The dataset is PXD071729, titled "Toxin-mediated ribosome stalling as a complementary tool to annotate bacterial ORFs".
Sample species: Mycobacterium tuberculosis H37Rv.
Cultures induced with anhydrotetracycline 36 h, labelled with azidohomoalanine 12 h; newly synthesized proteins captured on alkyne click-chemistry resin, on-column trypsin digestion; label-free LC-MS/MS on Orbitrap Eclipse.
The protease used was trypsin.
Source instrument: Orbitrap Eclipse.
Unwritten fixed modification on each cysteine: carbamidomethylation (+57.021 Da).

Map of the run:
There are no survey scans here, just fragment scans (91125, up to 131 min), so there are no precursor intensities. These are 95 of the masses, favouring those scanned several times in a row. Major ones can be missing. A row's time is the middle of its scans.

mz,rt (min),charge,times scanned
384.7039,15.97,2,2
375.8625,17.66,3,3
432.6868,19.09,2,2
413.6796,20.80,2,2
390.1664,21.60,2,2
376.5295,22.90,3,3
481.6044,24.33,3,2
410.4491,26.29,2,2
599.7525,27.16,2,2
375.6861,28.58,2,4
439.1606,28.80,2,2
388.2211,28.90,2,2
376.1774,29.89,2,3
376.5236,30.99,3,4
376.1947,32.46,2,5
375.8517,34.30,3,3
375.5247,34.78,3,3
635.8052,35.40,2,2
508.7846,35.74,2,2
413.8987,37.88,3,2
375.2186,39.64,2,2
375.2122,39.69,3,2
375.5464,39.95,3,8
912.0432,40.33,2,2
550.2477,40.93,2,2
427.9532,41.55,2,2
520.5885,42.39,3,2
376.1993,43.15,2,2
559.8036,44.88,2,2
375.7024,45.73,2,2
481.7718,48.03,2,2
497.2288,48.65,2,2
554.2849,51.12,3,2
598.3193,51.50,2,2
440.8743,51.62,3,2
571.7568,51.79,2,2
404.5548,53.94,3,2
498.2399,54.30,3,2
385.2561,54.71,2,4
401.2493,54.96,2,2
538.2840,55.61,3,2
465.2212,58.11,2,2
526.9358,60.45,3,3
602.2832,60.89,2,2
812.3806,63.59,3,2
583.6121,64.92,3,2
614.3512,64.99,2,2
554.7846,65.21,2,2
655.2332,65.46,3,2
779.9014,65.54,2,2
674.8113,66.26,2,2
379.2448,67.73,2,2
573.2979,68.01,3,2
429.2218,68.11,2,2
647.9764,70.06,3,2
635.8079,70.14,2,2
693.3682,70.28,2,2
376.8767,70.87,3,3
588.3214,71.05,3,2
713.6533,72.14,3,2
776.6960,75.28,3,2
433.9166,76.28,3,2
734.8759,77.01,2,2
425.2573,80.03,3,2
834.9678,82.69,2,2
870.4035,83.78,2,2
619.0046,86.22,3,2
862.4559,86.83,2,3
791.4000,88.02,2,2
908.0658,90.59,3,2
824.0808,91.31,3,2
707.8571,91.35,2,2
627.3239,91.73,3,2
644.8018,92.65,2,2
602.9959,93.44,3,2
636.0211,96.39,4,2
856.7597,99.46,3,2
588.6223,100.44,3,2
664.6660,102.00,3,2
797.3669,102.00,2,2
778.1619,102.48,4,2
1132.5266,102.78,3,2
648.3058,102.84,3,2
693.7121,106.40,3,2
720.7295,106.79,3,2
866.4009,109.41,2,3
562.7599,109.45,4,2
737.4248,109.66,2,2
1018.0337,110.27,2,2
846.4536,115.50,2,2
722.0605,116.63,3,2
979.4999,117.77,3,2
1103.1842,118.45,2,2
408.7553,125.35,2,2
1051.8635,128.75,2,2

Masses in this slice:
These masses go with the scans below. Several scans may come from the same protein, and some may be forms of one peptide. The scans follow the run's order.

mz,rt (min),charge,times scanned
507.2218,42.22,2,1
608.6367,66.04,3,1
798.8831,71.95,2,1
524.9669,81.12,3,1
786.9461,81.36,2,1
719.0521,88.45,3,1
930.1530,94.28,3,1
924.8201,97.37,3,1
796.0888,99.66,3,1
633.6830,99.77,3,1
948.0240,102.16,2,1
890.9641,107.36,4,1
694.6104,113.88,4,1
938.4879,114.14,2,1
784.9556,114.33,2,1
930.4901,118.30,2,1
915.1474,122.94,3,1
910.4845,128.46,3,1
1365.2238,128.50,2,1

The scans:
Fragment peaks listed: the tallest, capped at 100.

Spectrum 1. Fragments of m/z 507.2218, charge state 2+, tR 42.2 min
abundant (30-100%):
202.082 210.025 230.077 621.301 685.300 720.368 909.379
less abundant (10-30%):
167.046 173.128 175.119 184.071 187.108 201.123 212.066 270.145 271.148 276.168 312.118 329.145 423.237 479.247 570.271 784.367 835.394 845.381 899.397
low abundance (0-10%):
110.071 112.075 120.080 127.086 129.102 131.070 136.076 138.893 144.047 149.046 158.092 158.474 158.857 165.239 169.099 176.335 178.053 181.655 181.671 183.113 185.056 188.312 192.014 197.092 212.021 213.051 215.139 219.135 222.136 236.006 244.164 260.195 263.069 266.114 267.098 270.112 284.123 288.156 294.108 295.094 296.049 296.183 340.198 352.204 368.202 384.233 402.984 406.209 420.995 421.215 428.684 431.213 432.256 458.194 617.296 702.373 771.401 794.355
Fragment annotation:
* 175.119 = y1 +R
* 276.168 = y2 +T
* 423.237 = y3 +F
* 570.271 = y4 +M(+15.99)
* 685.300 = y5 +D
* 784.367 = y6 +V
* 899.397 = y7 +D
* 230.077 = b2 +ND
* 329.145 = b3 +V
* 158.092 = y1-NH3
* 406.209 = y3-NH3
* 621.301 = y5-CH4SO
* 720.368 = y6-CH4SO
* 835.394 = y7-CH4SO
* 212.066 = b2-H2O
* 213.051 = b2-NH3
* 312.118 = b3-NH3
* 202.082 = a2
* 120.080 = immonium F
Rank 1: NDVDM(+15.99)FTR [0.99]
From: Probable acetyl-CoA acetyltransferase (fadA4, P9WG69)

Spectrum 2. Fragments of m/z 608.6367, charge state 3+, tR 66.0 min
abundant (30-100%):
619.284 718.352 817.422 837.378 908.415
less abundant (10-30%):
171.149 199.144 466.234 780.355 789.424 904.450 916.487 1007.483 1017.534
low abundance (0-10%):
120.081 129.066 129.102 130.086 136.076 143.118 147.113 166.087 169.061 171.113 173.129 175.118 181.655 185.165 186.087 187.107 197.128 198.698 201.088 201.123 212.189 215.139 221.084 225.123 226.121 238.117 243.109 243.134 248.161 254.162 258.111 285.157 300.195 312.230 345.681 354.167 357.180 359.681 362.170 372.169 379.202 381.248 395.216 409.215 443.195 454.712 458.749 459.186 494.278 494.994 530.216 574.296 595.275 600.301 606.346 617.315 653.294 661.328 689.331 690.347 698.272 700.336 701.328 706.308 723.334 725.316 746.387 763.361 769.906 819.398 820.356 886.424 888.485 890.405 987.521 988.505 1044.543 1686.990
Fragment annotation:
* 147.113 = y1 +K
* 248.161 = y2 +T
* 379.202 = y3 +M
* 466.234 = y4 +S
* 595.275 = y5 +E
* 723.334 = y6 +Q
* 362.170 = y6++
* 780.355 = y7 +G
* 837.378 = y8 +G
* 908.415 = y9 +A
* 454.712 = y9++
* 1007.483 = y10 +V
* 619.284 = b5
* 718.352 = b6 +V
* 359.681 = b6++
* 817.422 = b7 +V
* 409.215 = b7++
* 916.487 = b8 +V
* 458.749 = b8++
* 987.521 = b9 +A
* 1044.543 = b10 +G
* 129.102 = y1-H2O
* 130.086 = y1-NH3
* 706.308 = y6-NH3
* 820.356 = y8-NH3
* 890.405 = y9-H2O
* 700.336 = b6-H2O
* 701.328 = b6-NH3
* 789.424 = a7
* 129.066 = int(AG)
* 143.118 = int(VA-CO)
* 171.113 = int(VA)
* 186.087 = int(GQ)
* 243.109 = int(GGQ)
* 285.157 = int(VAGG)
* 120.081 = immonium F
Rank 1: AREFDVVVAGGQESMTK [0.99]
From: Probable acetyl-CoA acetyltransferase (fadA4, P9WG69)
Another precursor seems to contribute: VVLSVGSNLGDR/2 at m/z 608.34, with y1 175.118, b2 199.144, b3 312.230, y5 574.296, y6 661.328, y9 904.450, y10 1017.534

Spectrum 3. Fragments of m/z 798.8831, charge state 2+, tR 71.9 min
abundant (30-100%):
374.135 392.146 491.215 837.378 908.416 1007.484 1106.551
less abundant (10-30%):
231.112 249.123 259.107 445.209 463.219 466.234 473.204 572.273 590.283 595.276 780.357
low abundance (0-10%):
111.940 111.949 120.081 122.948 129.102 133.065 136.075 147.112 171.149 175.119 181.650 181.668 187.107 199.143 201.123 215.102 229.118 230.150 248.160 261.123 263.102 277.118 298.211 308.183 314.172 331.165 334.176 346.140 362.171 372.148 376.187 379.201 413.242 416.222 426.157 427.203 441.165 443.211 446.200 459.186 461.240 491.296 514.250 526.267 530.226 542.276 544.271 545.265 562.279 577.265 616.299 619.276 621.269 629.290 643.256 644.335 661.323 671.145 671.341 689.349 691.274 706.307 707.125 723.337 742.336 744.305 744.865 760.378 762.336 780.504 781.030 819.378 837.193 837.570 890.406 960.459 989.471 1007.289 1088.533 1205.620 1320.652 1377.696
Against scan 2, this peptide measures about 227.14 Da lighter. Shared peaks include scan 2's y3, y4, y5, y6, y7, y8, y9 and y10. Shifted by that mass: scan 2's b5 to 392.146 (b3 here), b6 to 491.215 (b4 here), b7 to 590.283 (b5 here), b8 to 689.349 (b6 here).
Fragment annotation:
* 147.112 = y1 +K
* 248.160 = y2 +T
* 379.201 = y3 +M
* 466.234 = y4 +S
* 595.276 = y5 +E
* 723.337 = y6 +Q
* 780.357 = y7 +G
* 837.378 = y8 +G
* 908.416 = y9 +A
* 1007.484 = y10 +V
* 1106.551 = y11 +V
* 1205.620 = y12 +V
* 1320.652 = y13 +D
* 277.118 = b2 +EF
* 392.146 = b3 +D
* 491.215 = b4 +V
* 590.283 = b5 +V
* 689.349 = b6 +V
* 129.102 = y1-H2O
* 230.150 = y2-H2O
* 362.171 = y3-NH3
* 577.265 = y5-H2O
* 706.307 = y6-NH3
* 890.406 = y9-H2O
* 446.200 = y9-NH3++
* 989.471 = y10-H2O
* 1088.533 = y11-H2O
* 545.265 = y11-NH3++
* 259.107 = b2-H2O
* 374.135 = b3-H2O
* 473.204 = b4-H2O
* 572.273 = b5-H2O
* 671.341 = b6-H2O
* 249.123 = a2
* 463.219 = a4
* 171.149 = int(VV-CO)
* 187.107 = int(DV-CO)
* 199.143 = int(VV)
* 215.102 = int(DV)
* 263.102 = int(FD)
* 298.211 = int(VVV)
* 314.172 = int(DVV)
* 413.242 = int(DVVV)
* 461.240 = int(FDVV)
* 120.081 = immonium F
Rank 1: EFDVVVAGGQESMTK [0.99]
From: Probable acetyl-CoA acetyltransferase (fadA4, P9WG69)

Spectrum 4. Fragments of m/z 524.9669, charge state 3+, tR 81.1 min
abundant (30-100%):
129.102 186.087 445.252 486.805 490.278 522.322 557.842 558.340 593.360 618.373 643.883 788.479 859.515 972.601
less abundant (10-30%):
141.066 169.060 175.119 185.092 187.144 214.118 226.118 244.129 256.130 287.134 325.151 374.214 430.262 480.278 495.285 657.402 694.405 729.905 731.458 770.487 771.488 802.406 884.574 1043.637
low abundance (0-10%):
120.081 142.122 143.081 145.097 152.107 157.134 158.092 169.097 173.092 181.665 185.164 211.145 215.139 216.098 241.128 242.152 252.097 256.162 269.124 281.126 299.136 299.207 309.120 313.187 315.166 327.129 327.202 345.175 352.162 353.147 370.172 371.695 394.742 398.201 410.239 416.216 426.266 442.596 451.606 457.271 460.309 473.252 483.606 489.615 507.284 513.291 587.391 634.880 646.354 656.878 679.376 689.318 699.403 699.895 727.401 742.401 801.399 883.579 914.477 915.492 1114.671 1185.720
Fragment annotation:
* 175.119 = y1 +R
* 490.278 = y4 +PAF
* 618.373 = y5 +K
* 731.458 = y6 +L
* 788.479 = y7 +G
* 394.742 = y7++
* 859.515 = y8 +A
* 430.262 = y8++
* 972.601 = y9 +L
* 486.805 = y9++
* 1043.637 = y10 +A
* 522.322 = y10++
* 1114.671 = y11 +A
* 557.842 = y11++
* 1185.720 = y12 +A
* 593.360 = y12++
* 643.883 = y13++ +T
* 694.405 = y14++ +T
* 186.087 = b2 +AN
* 287.134 = b3 +T
* 699.895 = b15++
* 473.252 = y4-NH3
* 634.880 = y13-H2O++
* 169.060 = b2-NH3
* 269.124 = b3-H2O
* 370.172 = b4-H2O
* 158.092 = a2
* 143.081 = int(AA)
* 145.097 = int(TA-CO)
* 169.097 = int(PA)
* 173.092 = int(TA)
* 214.118 = int(AAA)
* 216.098 = int(NT)
* 226.118 = int(TAA-H2O)
* 242.152 = int(LAG)
* 244.129 = int(TAA)
* 299.207 = int(GLK)
* 313.187 = int(ALAG)
* 315.166 = int(TAAA)
* 327.202 = int(AAAL)
* 345.175 = int(TTAA)
* 120.081 = immonium F
Rank 1: ANTTAAALAGLKPAFR [0.99]
From: Probable acetyl-CoA acetyltransferase (fadA4, P9WG69)
Another precursor seems to contribute: LTDDDKLLVLAQAR/3 at m/z 524.30, with b2 215.139, y3 374.214, y4 445.252, y5 558.340, y6 657.402, y7 770.487, b7 801.399, y8 883.579

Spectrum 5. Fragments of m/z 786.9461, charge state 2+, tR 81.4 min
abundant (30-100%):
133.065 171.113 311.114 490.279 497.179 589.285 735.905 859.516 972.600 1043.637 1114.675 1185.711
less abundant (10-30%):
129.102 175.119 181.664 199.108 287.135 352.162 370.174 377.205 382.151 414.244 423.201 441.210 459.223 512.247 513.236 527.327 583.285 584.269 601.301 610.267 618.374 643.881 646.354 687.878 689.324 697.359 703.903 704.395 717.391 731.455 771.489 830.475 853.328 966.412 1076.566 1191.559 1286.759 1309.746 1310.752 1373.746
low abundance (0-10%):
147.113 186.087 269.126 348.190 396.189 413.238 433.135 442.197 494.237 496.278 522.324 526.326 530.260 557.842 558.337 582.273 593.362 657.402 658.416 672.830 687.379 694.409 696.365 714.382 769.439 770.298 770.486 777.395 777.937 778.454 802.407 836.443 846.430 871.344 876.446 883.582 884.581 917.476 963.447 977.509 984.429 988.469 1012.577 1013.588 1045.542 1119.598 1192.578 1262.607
Same neutral mass as scan 4, at another charge and at about the same time. Shared peaks include that scan's y10, y10++, y11, y11++, y12, y12++, y13++ and y14++.
Fragment annotation:
* 175.119 = y1 +R
* 490.279 = y4 +PAF
* 618.374 = y5 +K
* 731.455 = y6 +L
* 859.516 = y8 +AG
* 972.600 = y9 +L
* 1043.637 = y10 +A
* 522.324 = y10++
* 1114.675 = y11 +A
* 557.842 = y11++
* 1185.711 = y12 +A
* 593.362 = y12++
* 1286.759 = y13 +T
* 643.881 = y13++
* 694.409 = y14++ +T
* 186.087 = b2 +AN
* 287.135 = b3 +T
* 459.223 = b5 +TA
* 530.260 = b6 +A
* 601.301 = b7 +A
* 714.382 = b8 +L
* 269.126 = b3-H2O
* 370.174 = b4-H2O
* 441.210 = b5-H2O
* 442.197 = b5-NH3
* 512.247 = b6-H2O
* 513.236 = b6-NH3
* 583.285 = b7-H2O
* 584.269 = b7-NH3
* 696.365 = b8-H2O
* 697.359 = b8-NH3
* 777.937 = p-H2O++
* 171.113 = int(GL)
Rank 1: ANTTAAALAGLKPAFR [0.99]
From: Probable acetyl-CoA acetyltransferase (fadA4, P9WG69)

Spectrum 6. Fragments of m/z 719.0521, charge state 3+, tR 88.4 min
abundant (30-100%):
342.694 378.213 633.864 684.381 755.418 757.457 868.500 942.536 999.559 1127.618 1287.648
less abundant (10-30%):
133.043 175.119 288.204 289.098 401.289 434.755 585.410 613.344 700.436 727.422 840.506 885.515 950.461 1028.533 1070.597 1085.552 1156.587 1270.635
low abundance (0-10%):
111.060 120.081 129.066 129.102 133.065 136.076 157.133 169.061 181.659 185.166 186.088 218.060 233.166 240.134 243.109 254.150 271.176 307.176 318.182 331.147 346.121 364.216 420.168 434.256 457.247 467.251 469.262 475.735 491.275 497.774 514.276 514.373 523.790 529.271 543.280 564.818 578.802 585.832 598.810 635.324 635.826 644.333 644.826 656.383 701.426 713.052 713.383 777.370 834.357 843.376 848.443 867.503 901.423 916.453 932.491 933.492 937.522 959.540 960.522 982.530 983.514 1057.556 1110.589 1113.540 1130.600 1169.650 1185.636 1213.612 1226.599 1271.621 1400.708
Fragment annotation:
* 175.119 = y1 +R
* 288.204 = y2 +L
* 401.289 = y3 +I
* 514.373 = y4 +L
* 585.410 = y5 +A
* 700.436 = y6 +D
* 757.457 = y7 +G
* 885.515 = y8 +Q
* 942.536 = y9 +G
* 999.559 = y10 +G
* 1070.597 = y11 +A
* 1127.618 = y12 +G
* 1287.648 = y13 +C
* 644.333 = y13++
* 457.247 = b5
* 514.276 = b6 +G
* 613.344 = b7 +V
* 307.176 = b7++
* 684.381 = b8 +A
* 342.694 = b8++
* 755.418 = b9 +A
* 378.213 = b9++
* 868.500 = b10 +L
* 434.755 = b10++
* 1028.533 = b11 +C
* 1085.552 = b12 +G
* 543.280 = b12++
* 1156.587 = b13 +A
* 578.802 = b13++
* 1213.612 = b14 +G
* 1270.635 = b15 +G
* 635.826 = b15++
* 271.176 = y2-NH3
* 867.503 = y8-H2O
* 434.256 = y8-H2O++
* 982.530 = y10-NH3
* 491.275 = y10-H2O++
* 1110.589 = y12-NH3
* 635.324 = y13-H2O++
* 777.370 = b18-NH3++
* 656.383 = a8
* 727.422 = a9
* 840.506 = a10
* 1057.556 = a12
* 713.052 = p-H2O+++
* 713.383 = p-NH3+++
* 129.066 = int(GA)
* 186.088 = int(GQ)
* 218.060 = int(CG)
* 243.109 = int(GGQ)
* 289.098 = int(CGA)
* 346.121 = int(CGAG)
* 133.043 = immonium C(cam)
Rank 1: RGSGVGVAALCGAGGQGDALILR [0.99]
From: Probable acetyl-CoA acetyltransferase (fadA4, P9WG69)

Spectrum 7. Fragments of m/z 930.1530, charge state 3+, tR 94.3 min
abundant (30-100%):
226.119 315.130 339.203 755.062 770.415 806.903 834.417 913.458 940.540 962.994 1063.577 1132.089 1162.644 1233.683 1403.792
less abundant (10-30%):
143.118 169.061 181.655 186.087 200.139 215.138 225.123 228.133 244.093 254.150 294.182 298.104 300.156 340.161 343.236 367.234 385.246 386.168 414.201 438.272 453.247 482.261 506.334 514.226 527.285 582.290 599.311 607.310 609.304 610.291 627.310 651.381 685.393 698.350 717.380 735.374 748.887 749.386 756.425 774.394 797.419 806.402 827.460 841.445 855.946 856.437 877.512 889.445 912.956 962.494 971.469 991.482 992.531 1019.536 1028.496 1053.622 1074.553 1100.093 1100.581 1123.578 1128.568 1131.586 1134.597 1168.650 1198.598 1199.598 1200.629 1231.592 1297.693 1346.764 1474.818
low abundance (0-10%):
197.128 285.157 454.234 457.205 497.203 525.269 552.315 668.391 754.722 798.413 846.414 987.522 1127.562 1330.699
Fragment annotation:
* 834.417 = y8
* 971.469 = y9 +H
* 1028.496 = y10 +G
* 1127.562 = y11 +V
* 1198.598 = y12 +A
* 748.887 = y16++
* 806.402 = y17++ +N(+0.98)
* 855.946 = y18++ +V
* 912.956 = y19++ +N
* 962.494 = y20++ +V
* 1131.586 = y23++ +PQI
* 300.156 = b3 +ELG
* 527.285 = b5 +LN
* 770.415 = y8-CH4SO
* 1134.597 = y12-CH4SO
* 1074.553 = y22-NH3++
* 225.123 = b2-H2O
* 607.310 = b6-NH3
* 735.374 = b7-NH3
* 215.138 = a2
* 749.386 = y16++ iso1
* 806.903 = y17++ iso1
* 962.994 = y20++ iso1
* 1128.568 = y11 iso1
* 1199.598 = y12 iso1
Rank 1: ELGLNPQIVNVN(+0.98)GGAIAVGHPLGM(+15.99)SGTR [0.85]; alternatively anything else [0.15]
From: Probable acetyl-CoA acetyltransferase (fadA4, P9WG69)

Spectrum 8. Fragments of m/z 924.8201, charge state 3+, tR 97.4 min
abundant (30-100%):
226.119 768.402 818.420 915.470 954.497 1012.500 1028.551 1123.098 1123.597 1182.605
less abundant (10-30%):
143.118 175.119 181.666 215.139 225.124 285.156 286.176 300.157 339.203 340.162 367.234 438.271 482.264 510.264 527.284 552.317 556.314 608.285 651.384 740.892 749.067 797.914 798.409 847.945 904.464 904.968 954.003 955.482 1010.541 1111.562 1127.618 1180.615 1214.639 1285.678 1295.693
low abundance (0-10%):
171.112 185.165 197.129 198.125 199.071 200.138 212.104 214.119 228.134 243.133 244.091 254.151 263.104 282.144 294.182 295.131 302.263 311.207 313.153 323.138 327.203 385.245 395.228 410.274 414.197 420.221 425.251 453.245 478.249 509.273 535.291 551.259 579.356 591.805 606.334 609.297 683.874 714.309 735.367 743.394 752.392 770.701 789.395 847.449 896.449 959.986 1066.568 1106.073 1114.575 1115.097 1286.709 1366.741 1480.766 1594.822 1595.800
Fragment annotation:
* 175.119 = y1 +R
* 420.221 = y4 +SGT
* 551.259 = y5 +M
* 608.285 = y6 +G
* 818.420 = y8 +PL
* 955.482 = y9 +H
* 478.249 = y9++
* 1012.500 = y10 +G
* 1111.562 = y11 +V
* 1182.605 = y12 +A
* 591.805 = y12++
* 1295.693 = y13 +I
* 1366.741 = y14 +A
* 683.874 = y14++
* 1480.766 = y16 +GG
* 740.892 = y16++
* 1595.800 = y17 +N(+0.98)
* 798.409 = y17++
* 847.945 = y18++ +V
* 904.968 = y19++ +N
* 954.497 = y20++ +V
* 1123.597 = y23++ +PQI
* 1180.615 = y24++ +N
* 243.133 = b2 +EL
* 300.157 = b3 +G
* 527.284 = b5 +LN
* 752.392 = b7 +PQ
* 789.395 = y17-H2O++
* 896.449 = y19-NH3++
* 1066.568 = y22-NH3++
* 1114.575 = y23-H2O++
* 1115.097 = y23-NH3++
* 225.124 = b2-H2O
* 282.144 = b3-H2O
* 395.228 = b4-H2O
* 509.273 = b5-H2O
* 510.264 = b5-NH3
* 606.334 = b6-H2O
* 735.367 = b7-NH3
* 215.139 = a2
* 143.118 = int(LG-CO)
* 171.112 = int(LG)
* 198.125 = int(PQ-CO)
* 200.138 = int(LN-CO)
* 212.104 = int(NP)
* 214.119 = int(VN)
* 226.119 = int(PQ)
* 228.134 = int(LN)
* 285.156 = int(GLN)
* 327.203 = int(IVN)
* 339.203 = int(PQI)
* 340.162 = int(NPQ)
* 438.271 = int(PQIV)
* 453.245 = int(LNPQ)
* 552.317 = int(PQIVN)
* 651.384 = int(PQIVNV)
Rank 1: ELGLNPQIVNVN(+0.98)GGAIAVGHPLGMSGTR [0.50]; alternatively ELGLNPQ(+0.98)IVNVNGGAIAVGHPLGMSGTR [0.30]; alternatively ELGLNPQIVN(+0.98)VNGGAIAVGHPLGMSGTR [0.10]
Positional isomers that this scan does not fully resolve.
From: Probable acetyl-CoA acetyltransferase (fadA4, P9WG69)

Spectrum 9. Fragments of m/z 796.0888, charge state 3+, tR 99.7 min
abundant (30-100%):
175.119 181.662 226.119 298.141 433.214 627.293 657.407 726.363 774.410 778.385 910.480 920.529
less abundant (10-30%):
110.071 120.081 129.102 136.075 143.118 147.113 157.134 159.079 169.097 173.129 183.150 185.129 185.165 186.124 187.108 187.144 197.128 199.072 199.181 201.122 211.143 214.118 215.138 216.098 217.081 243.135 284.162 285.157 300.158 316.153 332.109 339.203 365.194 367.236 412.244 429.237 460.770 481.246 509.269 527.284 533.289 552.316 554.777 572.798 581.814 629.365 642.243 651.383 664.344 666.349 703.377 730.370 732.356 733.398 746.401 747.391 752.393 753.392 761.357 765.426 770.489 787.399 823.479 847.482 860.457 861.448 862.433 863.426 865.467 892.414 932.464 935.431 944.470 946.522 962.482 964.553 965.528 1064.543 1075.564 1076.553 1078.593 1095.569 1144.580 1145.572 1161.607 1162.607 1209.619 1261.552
Fragment annotation:
* 433.214 = y4
* 627.293 = y6 +GH
* 726.363 = y7 +V
* 910.480 = y9 +IA
* 1095.569 = y12 +GGA
* 1209.619 = y13 +N
* 243.135 = b2 +EL
* 300.158 = b3 +G
* 527.284 = b5 +LN
* 752.393 = b7 +PQ
* 865.467 = b8 +I
* 964.553 = b9 +V
* 1078.593 = b10 +N
* 733.398 = y8-CH4SO
* 509.269 = b5-H2O
* 847.482 = b8-H2O
* 946.522 = b9-H2O
* 215.138 = a2
* 285.157 = int(GLN)
* 339.203 = int(PQI)
* 365.194 = int(AVGH)
* 552.316 = int(PQIVN)
* 651.383 = int(PQIVNV)
* 110.071 = immonium H
Rank 1: ELGLNPQIVNVNGGAIAVGHPLGM(+15.99) [0.99]
From: Probable acetyl-CoA acetyltransferase (fadA4, P9WG69)

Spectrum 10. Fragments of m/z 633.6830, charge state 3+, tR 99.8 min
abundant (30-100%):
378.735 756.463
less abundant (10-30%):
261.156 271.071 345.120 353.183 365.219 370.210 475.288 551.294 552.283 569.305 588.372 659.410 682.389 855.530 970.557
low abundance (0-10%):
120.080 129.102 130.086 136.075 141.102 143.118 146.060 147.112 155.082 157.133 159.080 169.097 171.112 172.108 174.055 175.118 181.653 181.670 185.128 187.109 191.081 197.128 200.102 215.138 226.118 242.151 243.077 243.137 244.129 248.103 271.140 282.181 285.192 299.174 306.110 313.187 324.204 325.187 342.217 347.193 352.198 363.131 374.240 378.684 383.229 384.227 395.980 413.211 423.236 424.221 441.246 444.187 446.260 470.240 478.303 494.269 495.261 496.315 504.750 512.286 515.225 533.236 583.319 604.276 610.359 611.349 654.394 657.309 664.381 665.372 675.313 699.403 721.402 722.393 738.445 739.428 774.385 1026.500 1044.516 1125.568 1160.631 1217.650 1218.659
Fragment annotation:
* 147.112 = y1 +K
* 261.156 = y2 +N
* 374.240 = y3 +I
* 475.288 = y4 +T
* 588.372 = y5 +L
* 659.410 = y6 +A
* 756.463 = y7 +P
* 378.735 = y7++
* 855.530 = y8 +V
* 970.557 = y9 +D
* 1160.631 = y10 +W(+3.99)
* 1217.650 = y11 +G
* 200.102 = b2 +QA
* 271.140 = b3 +A
* 370.210 = b4 +V
* 441.246 = b5 +A
* 512.286 = b6 +A
* 569.305 = b7 +G
* 682.389 = b8 +I
* 1044.516 = b11 +GW(+3.99)D
* 129.102 = y1-H2O
* 130.086 = y1-NH3
* 244.129 = y2-NH3
* 738.445 = y7-H2O
* 739.428 = y7-NH3
* 352.198 = b4-H2O
* 353.183 = b4-NH3
* 423.236 = b5-H2O
* 424.221 = b5-NH3
* 494.269 = b6-H2O
* 495.261 = b6-NH3
* 551.294 = b7-H2O
* 552.283 = b7-NH3
* 664.381 = b8-H2O
* 721.402 = b9-H2O
* 1026.500 = b11-H2O
* 1125.568 = b12-H2O
* 172.108 = a2
* 342.217 = a4
* 654.394 = a8
* 141.102 = int(PA-CO)
* 143.118 = int(AV-CO)
* 157.133 = int(AL-CO)
* 169.097 = int(PA)
* 171.112 = int(AV)
* 185.128 = int(AL)
* 197.128 = int(VP)
* 215.138 = int(LT)
* 242.151 = int(AAV)
* 248.103 = int(GW(+3.99))
* 282.181 = int(PAL)
* 299.174 = int(VAAG)
* 306.110 = int(W(+3.99)D)
* 313.187 = int(AAVA)
* 363.131 = int(GW(+3.99)D)
* 383.229 = int(PALT)
* 496.315 = int(PALTI)
* 610.359 = int(PALTIN)
* 1218.659 = y11 iso1
Rank 1: QAAVAAGIGW(+3.99)DVPALTINK [0.90]
From: Probable acetyl-CoA acetyltransferase (fadA4, P9WG69)

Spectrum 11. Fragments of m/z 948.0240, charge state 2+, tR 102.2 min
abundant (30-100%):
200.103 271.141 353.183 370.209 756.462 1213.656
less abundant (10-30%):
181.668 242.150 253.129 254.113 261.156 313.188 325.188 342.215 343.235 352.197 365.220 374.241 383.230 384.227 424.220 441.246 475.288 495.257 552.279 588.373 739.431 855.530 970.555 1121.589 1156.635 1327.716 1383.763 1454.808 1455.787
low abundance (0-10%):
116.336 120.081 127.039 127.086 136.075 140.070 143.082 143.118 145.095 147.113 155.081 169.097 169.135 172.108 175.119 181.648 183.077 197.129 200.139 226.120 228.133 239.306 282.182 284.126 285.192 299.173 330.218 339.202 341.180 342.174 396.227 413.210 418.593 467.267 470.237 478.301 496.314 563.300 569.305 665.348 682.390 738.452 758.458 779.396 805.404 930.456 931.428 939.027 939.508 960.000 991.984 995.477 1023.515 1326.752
Compared with scan 10, this peptide measures about 3.99 Da lighter. Recurring here: that scan's y1, y2, y3, y4, y5, y7, y8 and y9. Shifted by that mass: scan 10's y10 to 1156.635, y11 to 1213.656.
Fragment annotation:
* 147.113 = y1 +K
* 261.156 = y2 +N
* 374.241 = y3 +I
* 475.288 = y4 +T
* 588.373 = y5 +L
* 756.462 = y7 +PA
* 855.530 = y8 +V
* 970.555 = y9 +D
* 1156.635 = y10 +W
* 1213.656 = y11 +G
* 1326.752 = y12 +I
* 1383.763 = y13 +G
* 1454.808 = y14 +A
* 200.103 = b2 +QA
* 271.141 = b3 +A
* 370.209 = b4 +V
* 441.246 = b5 +A
* 569.305 = b7 +AG
* 682.390 = b8 +I
* 738.452 = y7-H2O
* 739.431 = y7-NH3
* 183.077 = b2-NH3
* 253.129 = b3-H2O
* 254.113 = b3-NH3
* 352.197 = b4-H2O
* 353.183 = b4-NH3
* 424.220 = b5-NH3
* 495.257 = b6-NH3
* 552.279 = b7-NH3
* 172.108 = a2
* 342.215 = a4
* 939.027 = p-H2O++
* 939.508 = p-NH3++
* 143.082 = int(AA)
* 169.097 = int(PA)
* 169.135 = int(VP-CO)
* 197.129 = int(VP)
* 200.139 = int(IN-CO)
* 228.133 = int(IN)
* 242.150 = int(AAV)
* 282.182 = int(PAL)
* 299.173 = int(VAAG)
* 313.188 = int(AAVA)
* 383.230 = int(PALT)
* 496.314 = int(PALTI)
Rank 1: QAAVAAGIGWDVPALTINK [0.99]
From: Probable acetyl-CoA acetyltransferase (fadA4, P9WG69)

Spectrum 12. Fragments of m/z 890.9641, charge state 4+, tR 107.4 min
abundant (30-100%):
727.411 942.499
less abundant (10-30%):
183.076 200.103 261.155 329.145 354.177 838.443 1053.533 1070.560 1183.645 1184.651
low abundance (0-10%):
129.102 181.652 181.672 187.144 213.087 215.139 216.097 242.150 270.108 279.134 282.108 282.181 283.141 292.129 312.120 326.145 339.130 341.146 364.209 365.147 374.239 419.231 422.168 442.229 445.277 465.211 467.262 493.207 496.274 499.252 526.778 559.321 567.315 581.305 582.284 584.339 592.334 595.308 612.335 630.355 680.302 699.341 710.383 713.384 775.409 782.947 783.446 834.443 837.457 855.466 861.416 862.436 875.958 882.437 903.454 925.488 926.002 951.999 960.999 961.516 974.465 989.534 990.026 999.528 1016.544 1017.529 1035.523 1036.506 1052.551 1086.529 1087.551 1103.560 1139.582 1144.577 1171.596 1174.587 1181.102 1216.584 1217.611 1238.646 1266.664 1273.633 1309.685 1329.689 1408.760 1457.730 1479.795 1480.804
Fragment annotation:
* 261.155 = y2 +NK
* 374.239 = y3 +I
* 445.277 = y4 +A
* 559.321 = y5 +N
* 630.355 = y6 +A
* 727.411 = y7 +P
* 364.209 = y7++
* 855.466 = y8 +Q
* 942.499 = y9 +S
* 1070.560 = y10 +Q
* 1183.645 = y11 +L
* 1052.551 = y21++
* 200.103 = b2 +AQ
* 329.145 = b3 +E
* 442.229 = b4 +L
* 499.252 = b5 +G
* 612.335 = b6 +L
* 713.384 = b7 +T
* 903.454 = b8 +W(+3.99)
* 1016.544 = b9 +L
* 1329.689 = b12 +AEI
* 875.958 = b17++
* 925.488 = b18++ +V
* 989.534 = b20++ +AG
* 129.102 = y1-H2O
* 710.383 = y7-NH3
* 838.443 = y8-NH3
* 1053.533 = y10-NH3
* 526.778 = y10-H2O++
* 1266.664 = y12-H2O
* 183.076 = b2-NH3
* 312.120 = b3-NH3
* 595.308 = b6-NH3
* 951.999 = b19-H2O++
* 1181.102 = b24-NH3++
* 1457.730 = b29-NH3++
* 584.339 = a6
* 187.144 = int(LT-CO)
* 213.087 = int(PD)
* 215.139 = int(LT)
* 216.097 = int(QS)
* 242.150 = int(LQ)
* 270.108 = int(GPD)
* 283.141 = int(PAN)
* 292.129 = int(TW(+3.99))
* 341.146 = int(AGPD)
* 354.177 = int(PANA)
* 467.262 = int(PANAI)
* 581.305 = int(PANAIN)
* 1184.651 = y11 iso1
Rank 1: AQELGLTW(+3.99)LAEIGAHGVVAGPDSTLQSQPANAINK [0.90]
From: Probable acetyl-CoA acetyltransferase (fadA4, P9WG69)

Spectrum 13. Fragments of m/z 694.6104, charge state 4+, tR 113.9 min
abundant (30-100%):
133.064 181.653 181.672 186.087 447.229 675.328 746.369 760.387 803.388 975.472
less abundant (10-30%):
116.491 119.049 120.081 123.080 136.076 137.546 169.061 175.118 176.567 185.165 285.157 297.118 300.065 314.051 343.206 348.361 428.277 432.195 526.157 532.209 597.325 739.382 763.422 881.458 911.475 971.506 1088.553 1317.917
Fragment annotation:
* 175.118 = y1 +R
* 343.206 = y3 +PA
* 675.328 = y6 +GQM(+15.99)
* 746.369 = y7 +A
* 803.388 = y8 +G
* 975.472 = y10 +TA
* 1088.553 = y11 +L
* 186.087 = b2 +AN
* 285.157 = b3 +V
* 739.382 = y8-CH4SO
* 911.475 = y10-CH4SO
* 169.061 = b2-NH3
* 432.195 = int(M(+15.99)GQV)
* 597.325 = int(PASLVE)
* 136.076 = immonium Y
Rank 1: ANVPASLVEYVIM(+15.99)GQVLTAGAGQM(+15.99)PAR [0.90]
From: Probable acetyl-CoA acetyltransferase (fadA4, P9WG69)

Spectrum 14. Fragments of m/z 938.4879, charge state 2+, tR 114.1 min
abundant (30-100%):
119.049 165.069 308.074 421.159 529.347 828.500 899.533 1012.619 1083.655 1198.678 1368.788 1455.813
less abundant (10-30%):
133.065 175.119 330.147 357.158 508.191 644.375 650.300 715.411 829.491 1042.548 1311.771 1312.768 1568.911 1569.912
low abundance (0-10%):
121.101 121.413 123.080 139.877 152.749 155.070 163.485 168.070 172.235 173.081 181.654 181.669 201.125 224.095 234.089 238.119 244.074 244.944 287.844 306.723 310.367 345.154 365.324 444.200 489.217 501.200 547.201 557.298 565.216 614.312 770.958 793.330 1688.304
Fragment annotation:
* 175.119 = y1 +R
* 529.347 = y4 +QLI
* 644.375 = y5 +D
* 715.411 = y6 +A
* 828.500 = y7 +L
* 899.533 = y8 +A
* 1012.619 = y9 +I
* 1083.655 = y10 +A
* 1198.678 = y11 +D
* 1311.771 = y12 +I
* 1368.788 = y13 +G
* 1455.813 = y14 +S
* 1568.911 = y15 +L
* 308.074 = b2 +M(+15.99)C
* 421.159 = b3 +L
* 508.191 = b4 +S
* 565.216 = b5 +G
* 793.330 = b7 +ID
* 244.074 = b2-CH4SO
* 357.158 = b3-CH4SO
* 547.201 = b5-H2O
* 201.125 = int(LS)
* 1312.768 = y12 iso1
* 1569.912 = y15 iso1
Rank 1: M(+15.99)CLSGIDAIALADQLIR [0.99]
From: Probable acetyl-CoA acetyltransferase (fadA4, P9WG69)

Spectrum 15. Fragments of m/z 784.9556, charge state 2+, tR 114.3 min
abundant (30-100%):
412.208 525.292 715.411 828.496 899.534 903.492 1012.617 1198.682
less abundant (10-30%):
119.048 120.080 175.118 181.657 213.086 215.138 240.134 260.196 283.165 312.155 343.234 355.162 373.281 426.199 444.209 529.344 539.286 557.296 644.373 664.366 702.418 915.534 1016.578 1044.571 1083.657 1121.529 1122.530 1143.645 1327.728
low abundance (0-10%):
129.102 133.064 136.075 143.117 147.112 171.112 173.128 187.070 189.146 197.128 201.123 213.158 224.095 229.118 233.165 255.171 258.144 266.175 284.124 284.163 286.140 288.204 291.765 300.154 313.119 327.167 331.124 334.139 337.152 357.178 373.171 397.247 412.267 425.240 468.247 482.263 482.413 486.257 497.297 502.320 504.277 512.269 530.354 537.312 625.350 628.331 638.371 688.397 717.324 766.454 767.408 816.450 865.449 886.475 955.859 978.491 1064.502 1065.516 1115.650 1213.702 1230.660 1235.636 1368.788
Relative to scan 14, this peptide measures about 307.06 Da lighter. Shared peaks include that scan's y5, y6, y7, y8, y9, y10, y11 and y13. Shifted by that mass: that scan's b4 to 201.123 (b2 here), b5 to 258.144 (b3 here), b7 to 486.257 (b5 here).
Fragment annotation:
* 175.118 = y1 +R
* 288.204 = y2 +I
* 529.344 = y4 +QL
* 644.373 = y5 +D
* 715.411 = y6 +A
* 828.496 = y7 +L
* 899.534 = y8 +A
* 1012.617 = y9 +I
* 1083.657 = y10 +A
* 1198.682 = y11 +D
* 1368.788 = y13 +GI
* 201.123 = b2 +LS
* 258.144 = b3 +G
* 486.257 = b5 +ID
* 557.296 = b6 +A
* 240.134 = b3-H2O
* 468.247 = b5-H2O
* 539.286 = b6-H2O
* 173.128 = a2
* 286.140 = int(GID)
* 300.154 = int(IDA)
* 357.178 = int(DQL)
* 373.171 = int(SGID)
Rank 1: LSGIDAIALADQLIR [0.99]
From: Probable acetyl-CoA acetyltransferase (fadA4, P9WG69)

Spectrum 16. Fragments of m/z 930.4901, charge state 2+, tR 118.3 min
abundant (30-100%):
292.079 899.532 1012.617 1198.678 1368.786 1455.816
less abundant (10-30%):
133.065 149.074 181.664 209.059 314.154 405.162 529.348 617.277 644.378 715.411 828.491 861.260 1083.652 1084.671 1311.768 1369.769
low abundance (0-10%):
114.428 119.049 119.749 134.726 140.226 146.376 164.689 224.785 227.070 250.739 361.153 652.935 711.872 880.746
Relative to scan 14, the neutral mass is about 16.00 Da lighter. Recurring here: scan 14's y7, y8, y9, y10, y11, y12, y13 and y14. Moved by the same mass: that scan's b2 to 292.079, b3 to 405.162.
Fragment annotation:
* 529.348 = y4
* 644.378 = y5 +D
* 715.411 = y6 +A
* 828.491 = y7 +L
* 899.532 = y8 +A
* 1012.617 = y9 +I
* 1083.652 = y10 +A
* 1198.678 = y11 +D
* 1311.768 = y12 +I
* 1368.786 = y13 +G
* 1455.816 = y14 +S
* 292.079 = b2 +MC
* 405.162 = b3 +L
* 361.153 = int(CLS)
Rank 1: MCLSGIDAIALADQLIR [0.99]
From: Probable acetyl-CoA acetyltransferase (fadA4, P9WG69)

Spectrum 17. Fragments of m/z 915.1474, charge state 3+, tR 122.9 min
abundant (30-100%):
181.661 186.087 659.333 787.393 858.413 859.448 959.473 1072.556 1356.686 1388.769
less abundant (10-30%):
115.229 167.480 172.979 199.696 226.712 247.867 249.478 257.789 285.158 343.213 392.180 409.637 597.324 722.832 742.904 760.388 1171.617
Relative to scan 13, the neutral mass is about 31.99 Da lighter. Shared peaks include that scan's b2, b3 and y3.
Fragment annotation:
* 343.213 = y3 +PAR
* 659.333 = y6 +GQM
* 787.393 = y8 +GA
* 858.413 = y9 +A
* 959.473 = y10 +T
* 1072.556 = y11 +L
* 1171.617 = y12 +V
* 1356.686 = y14 +GQ
* 186.087 = b2 +AN
* 285.158 = b3 +V
* 392.180 = int(VEY)
* 597.324 = int(PASLVE)
Rank 1: ANVPASLVEYVIMGQVLTAGAGQMPAR [0.90]
From: Probable acetyl-CoA acetyltransferase (fadA4, P9WG69)

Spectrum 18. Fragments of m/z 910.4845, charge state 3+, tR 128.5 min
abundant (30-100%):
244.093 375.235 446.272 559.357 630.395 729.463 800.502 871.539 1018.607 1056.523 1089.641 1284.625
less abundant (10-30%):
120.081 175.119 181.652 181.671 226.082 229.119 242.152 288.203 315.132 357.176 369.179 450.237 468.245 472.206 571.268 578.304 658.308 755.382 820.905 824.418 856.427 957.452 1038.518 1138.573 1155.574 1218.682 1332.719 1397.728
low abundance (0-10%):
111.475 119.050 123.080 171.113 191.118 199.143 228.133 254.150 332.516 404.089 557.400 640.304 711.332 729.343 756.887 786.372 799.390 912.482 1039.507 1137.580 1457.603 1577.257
Fragment annotation:
* 175.119 = y1 +R
* 288.203 = y2 +I
* 375.235 = y3 +S
* 446.272 = y4 +A
* 559.357 = y5 +L
* 630.395 = y6 +A
* 729.463 = y7 +V
* 800.502 = y8 +A
* 871.539 = y9 +A
* 1018.607 = y10 +F
* 1089.641 = y11 +A
* 1218.682 = y12 +E
* 1332.719 = y13 +N
* 729.343 = b7
* 957.452 = b9 +LD
* 1056.523 = b10 +V
* 1284.625 = b12 +VE
* 1397.728 = b13 +I
* 369.179 = b4-H2O
* 468.245 = b5-H2O
* 711.332 = b7-H2O
* 824.418 = b8-H2O
* 1038.518 = b10-H2O
* 1137.580 = b11-H2O
* 1138.573 = b11-NH3
* 171.113 = int(GI)
* 199.143 = int(VV)
* 228.133 = int(IN)
* 229.119 = int(LD)
* 242.152 = int(QL)
* 244.093 = int(DQ)
* 315.132 = int(NEA)
* 357.176 = int(DQL)
* 472.206 = int(DQLD)
* 120.081 = immonium F
Rank 1: EGISVDQLDVVEINEAFAAVALASIR [0.99]
From: Probable acetyl-CoA acetyltransferase (fadA4, P9WG69)

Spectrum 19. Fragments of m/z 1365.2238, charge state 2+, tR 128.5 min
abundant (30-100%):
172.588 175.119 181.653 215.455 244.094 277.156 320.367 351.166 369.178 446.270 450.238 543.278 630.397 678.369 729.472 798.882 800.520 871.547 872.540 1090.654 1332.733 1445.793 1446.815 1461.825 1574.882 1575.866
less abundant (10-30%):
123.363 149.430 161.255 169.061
The same neutral mass as scan 18, at another charge and at about the same time. Shared peaks include scan 18's y1, y4, y6, y7, y9 and y13.
Fragment annotation:
* 175.119 = y1 +R
* 446.270 = y4 +ASI
* 630.397 = y6 +AL
* 729.472 = y7 +V
* 871.547 = y9 +AA
* 1332.733 = y13
* 1445.793 = y14 +I
* 1574.882 = y15 +E
* 169.061 = b2-H2O
* 369.178 = b4-H2O
Rank 1: EGISVDQLDVVEINEAFAAVALASIR [0.90]
From: Probable acetyl-CoA acetyltransferase (fadA4, P9WG69)

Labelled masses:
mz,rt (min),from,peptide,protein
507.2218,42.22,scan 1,NDVDM(+15.99)FTR,fadA4
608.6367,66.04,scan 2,AREFDVVVAGGQESMTK,fadA4
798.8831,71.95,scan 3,EFDVVVAGGQESMTK,fadA4
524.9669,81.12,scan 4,ANTTAAALAGLKPAFR,fadA4
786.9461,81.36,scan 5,ANTTAAALAGLKPAFR,fadA4
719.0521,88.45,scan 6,RGSGVGVAALCGAGGQGDALILR,fadA4
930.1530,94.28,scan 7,ELGLNPQIVNVN(+0.98)GGAIAVGHPLGM(+15.99)SGTR,fadA4
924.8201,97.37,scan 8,ELGLNPQIVNVN(+0.98)GGAIAVGHPLGMSGTR (site uncertain),fadA4
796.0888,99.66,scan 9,ELGLNPQIVNVNGGAIAVGHPLGM(+15.99),fadA4
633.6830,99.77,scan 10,QAAVAAGIGW(+3.99)DVPALTINK,fadA4
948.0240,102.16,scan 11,QAAVAAGIGWDVPALTINK,fadA4
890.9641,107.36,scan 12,AQELGLTW(+3.99)LAEIGAHGVVAGPDSTLQSQPANAINK,fadA4
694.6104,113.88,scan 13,ANVPASLVEYVIM(+15.99)GQVLTAGAGQM(+15.99)PAR,fadA4
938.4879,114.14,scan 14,M(+15.99)CLSGIDAIALADQLIR,fadA4
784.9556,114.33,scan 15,LSGIDAIALADQLIR,fadA4
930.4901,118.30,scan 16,MCLSGIDAIALADQLIR,fadA4
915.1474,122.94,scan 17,ANVPASLVEYVIMGQVLTAGAGQMPAR,fadA4
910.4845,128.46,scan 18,EGISVDQLDVVEINEAFAAVALASIR,fadA4
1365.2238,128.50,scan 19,EGISVDQLDVVEINEAFAAVALASIR,fadA4

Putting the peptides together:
- Scans 1, 2, 3, 4, 5, 6, 7, 8, 9, 10, 11, 12, 13, 14, 15, 16, 17, 18 and 19: 13 peptides of Probable acetyl-CoA acetyltransferase (fadA4, P9WG69). These scans cover residues 41-120, 165-172, 222-237, 265-299, 304-357 and 369-391 of its 393 residues.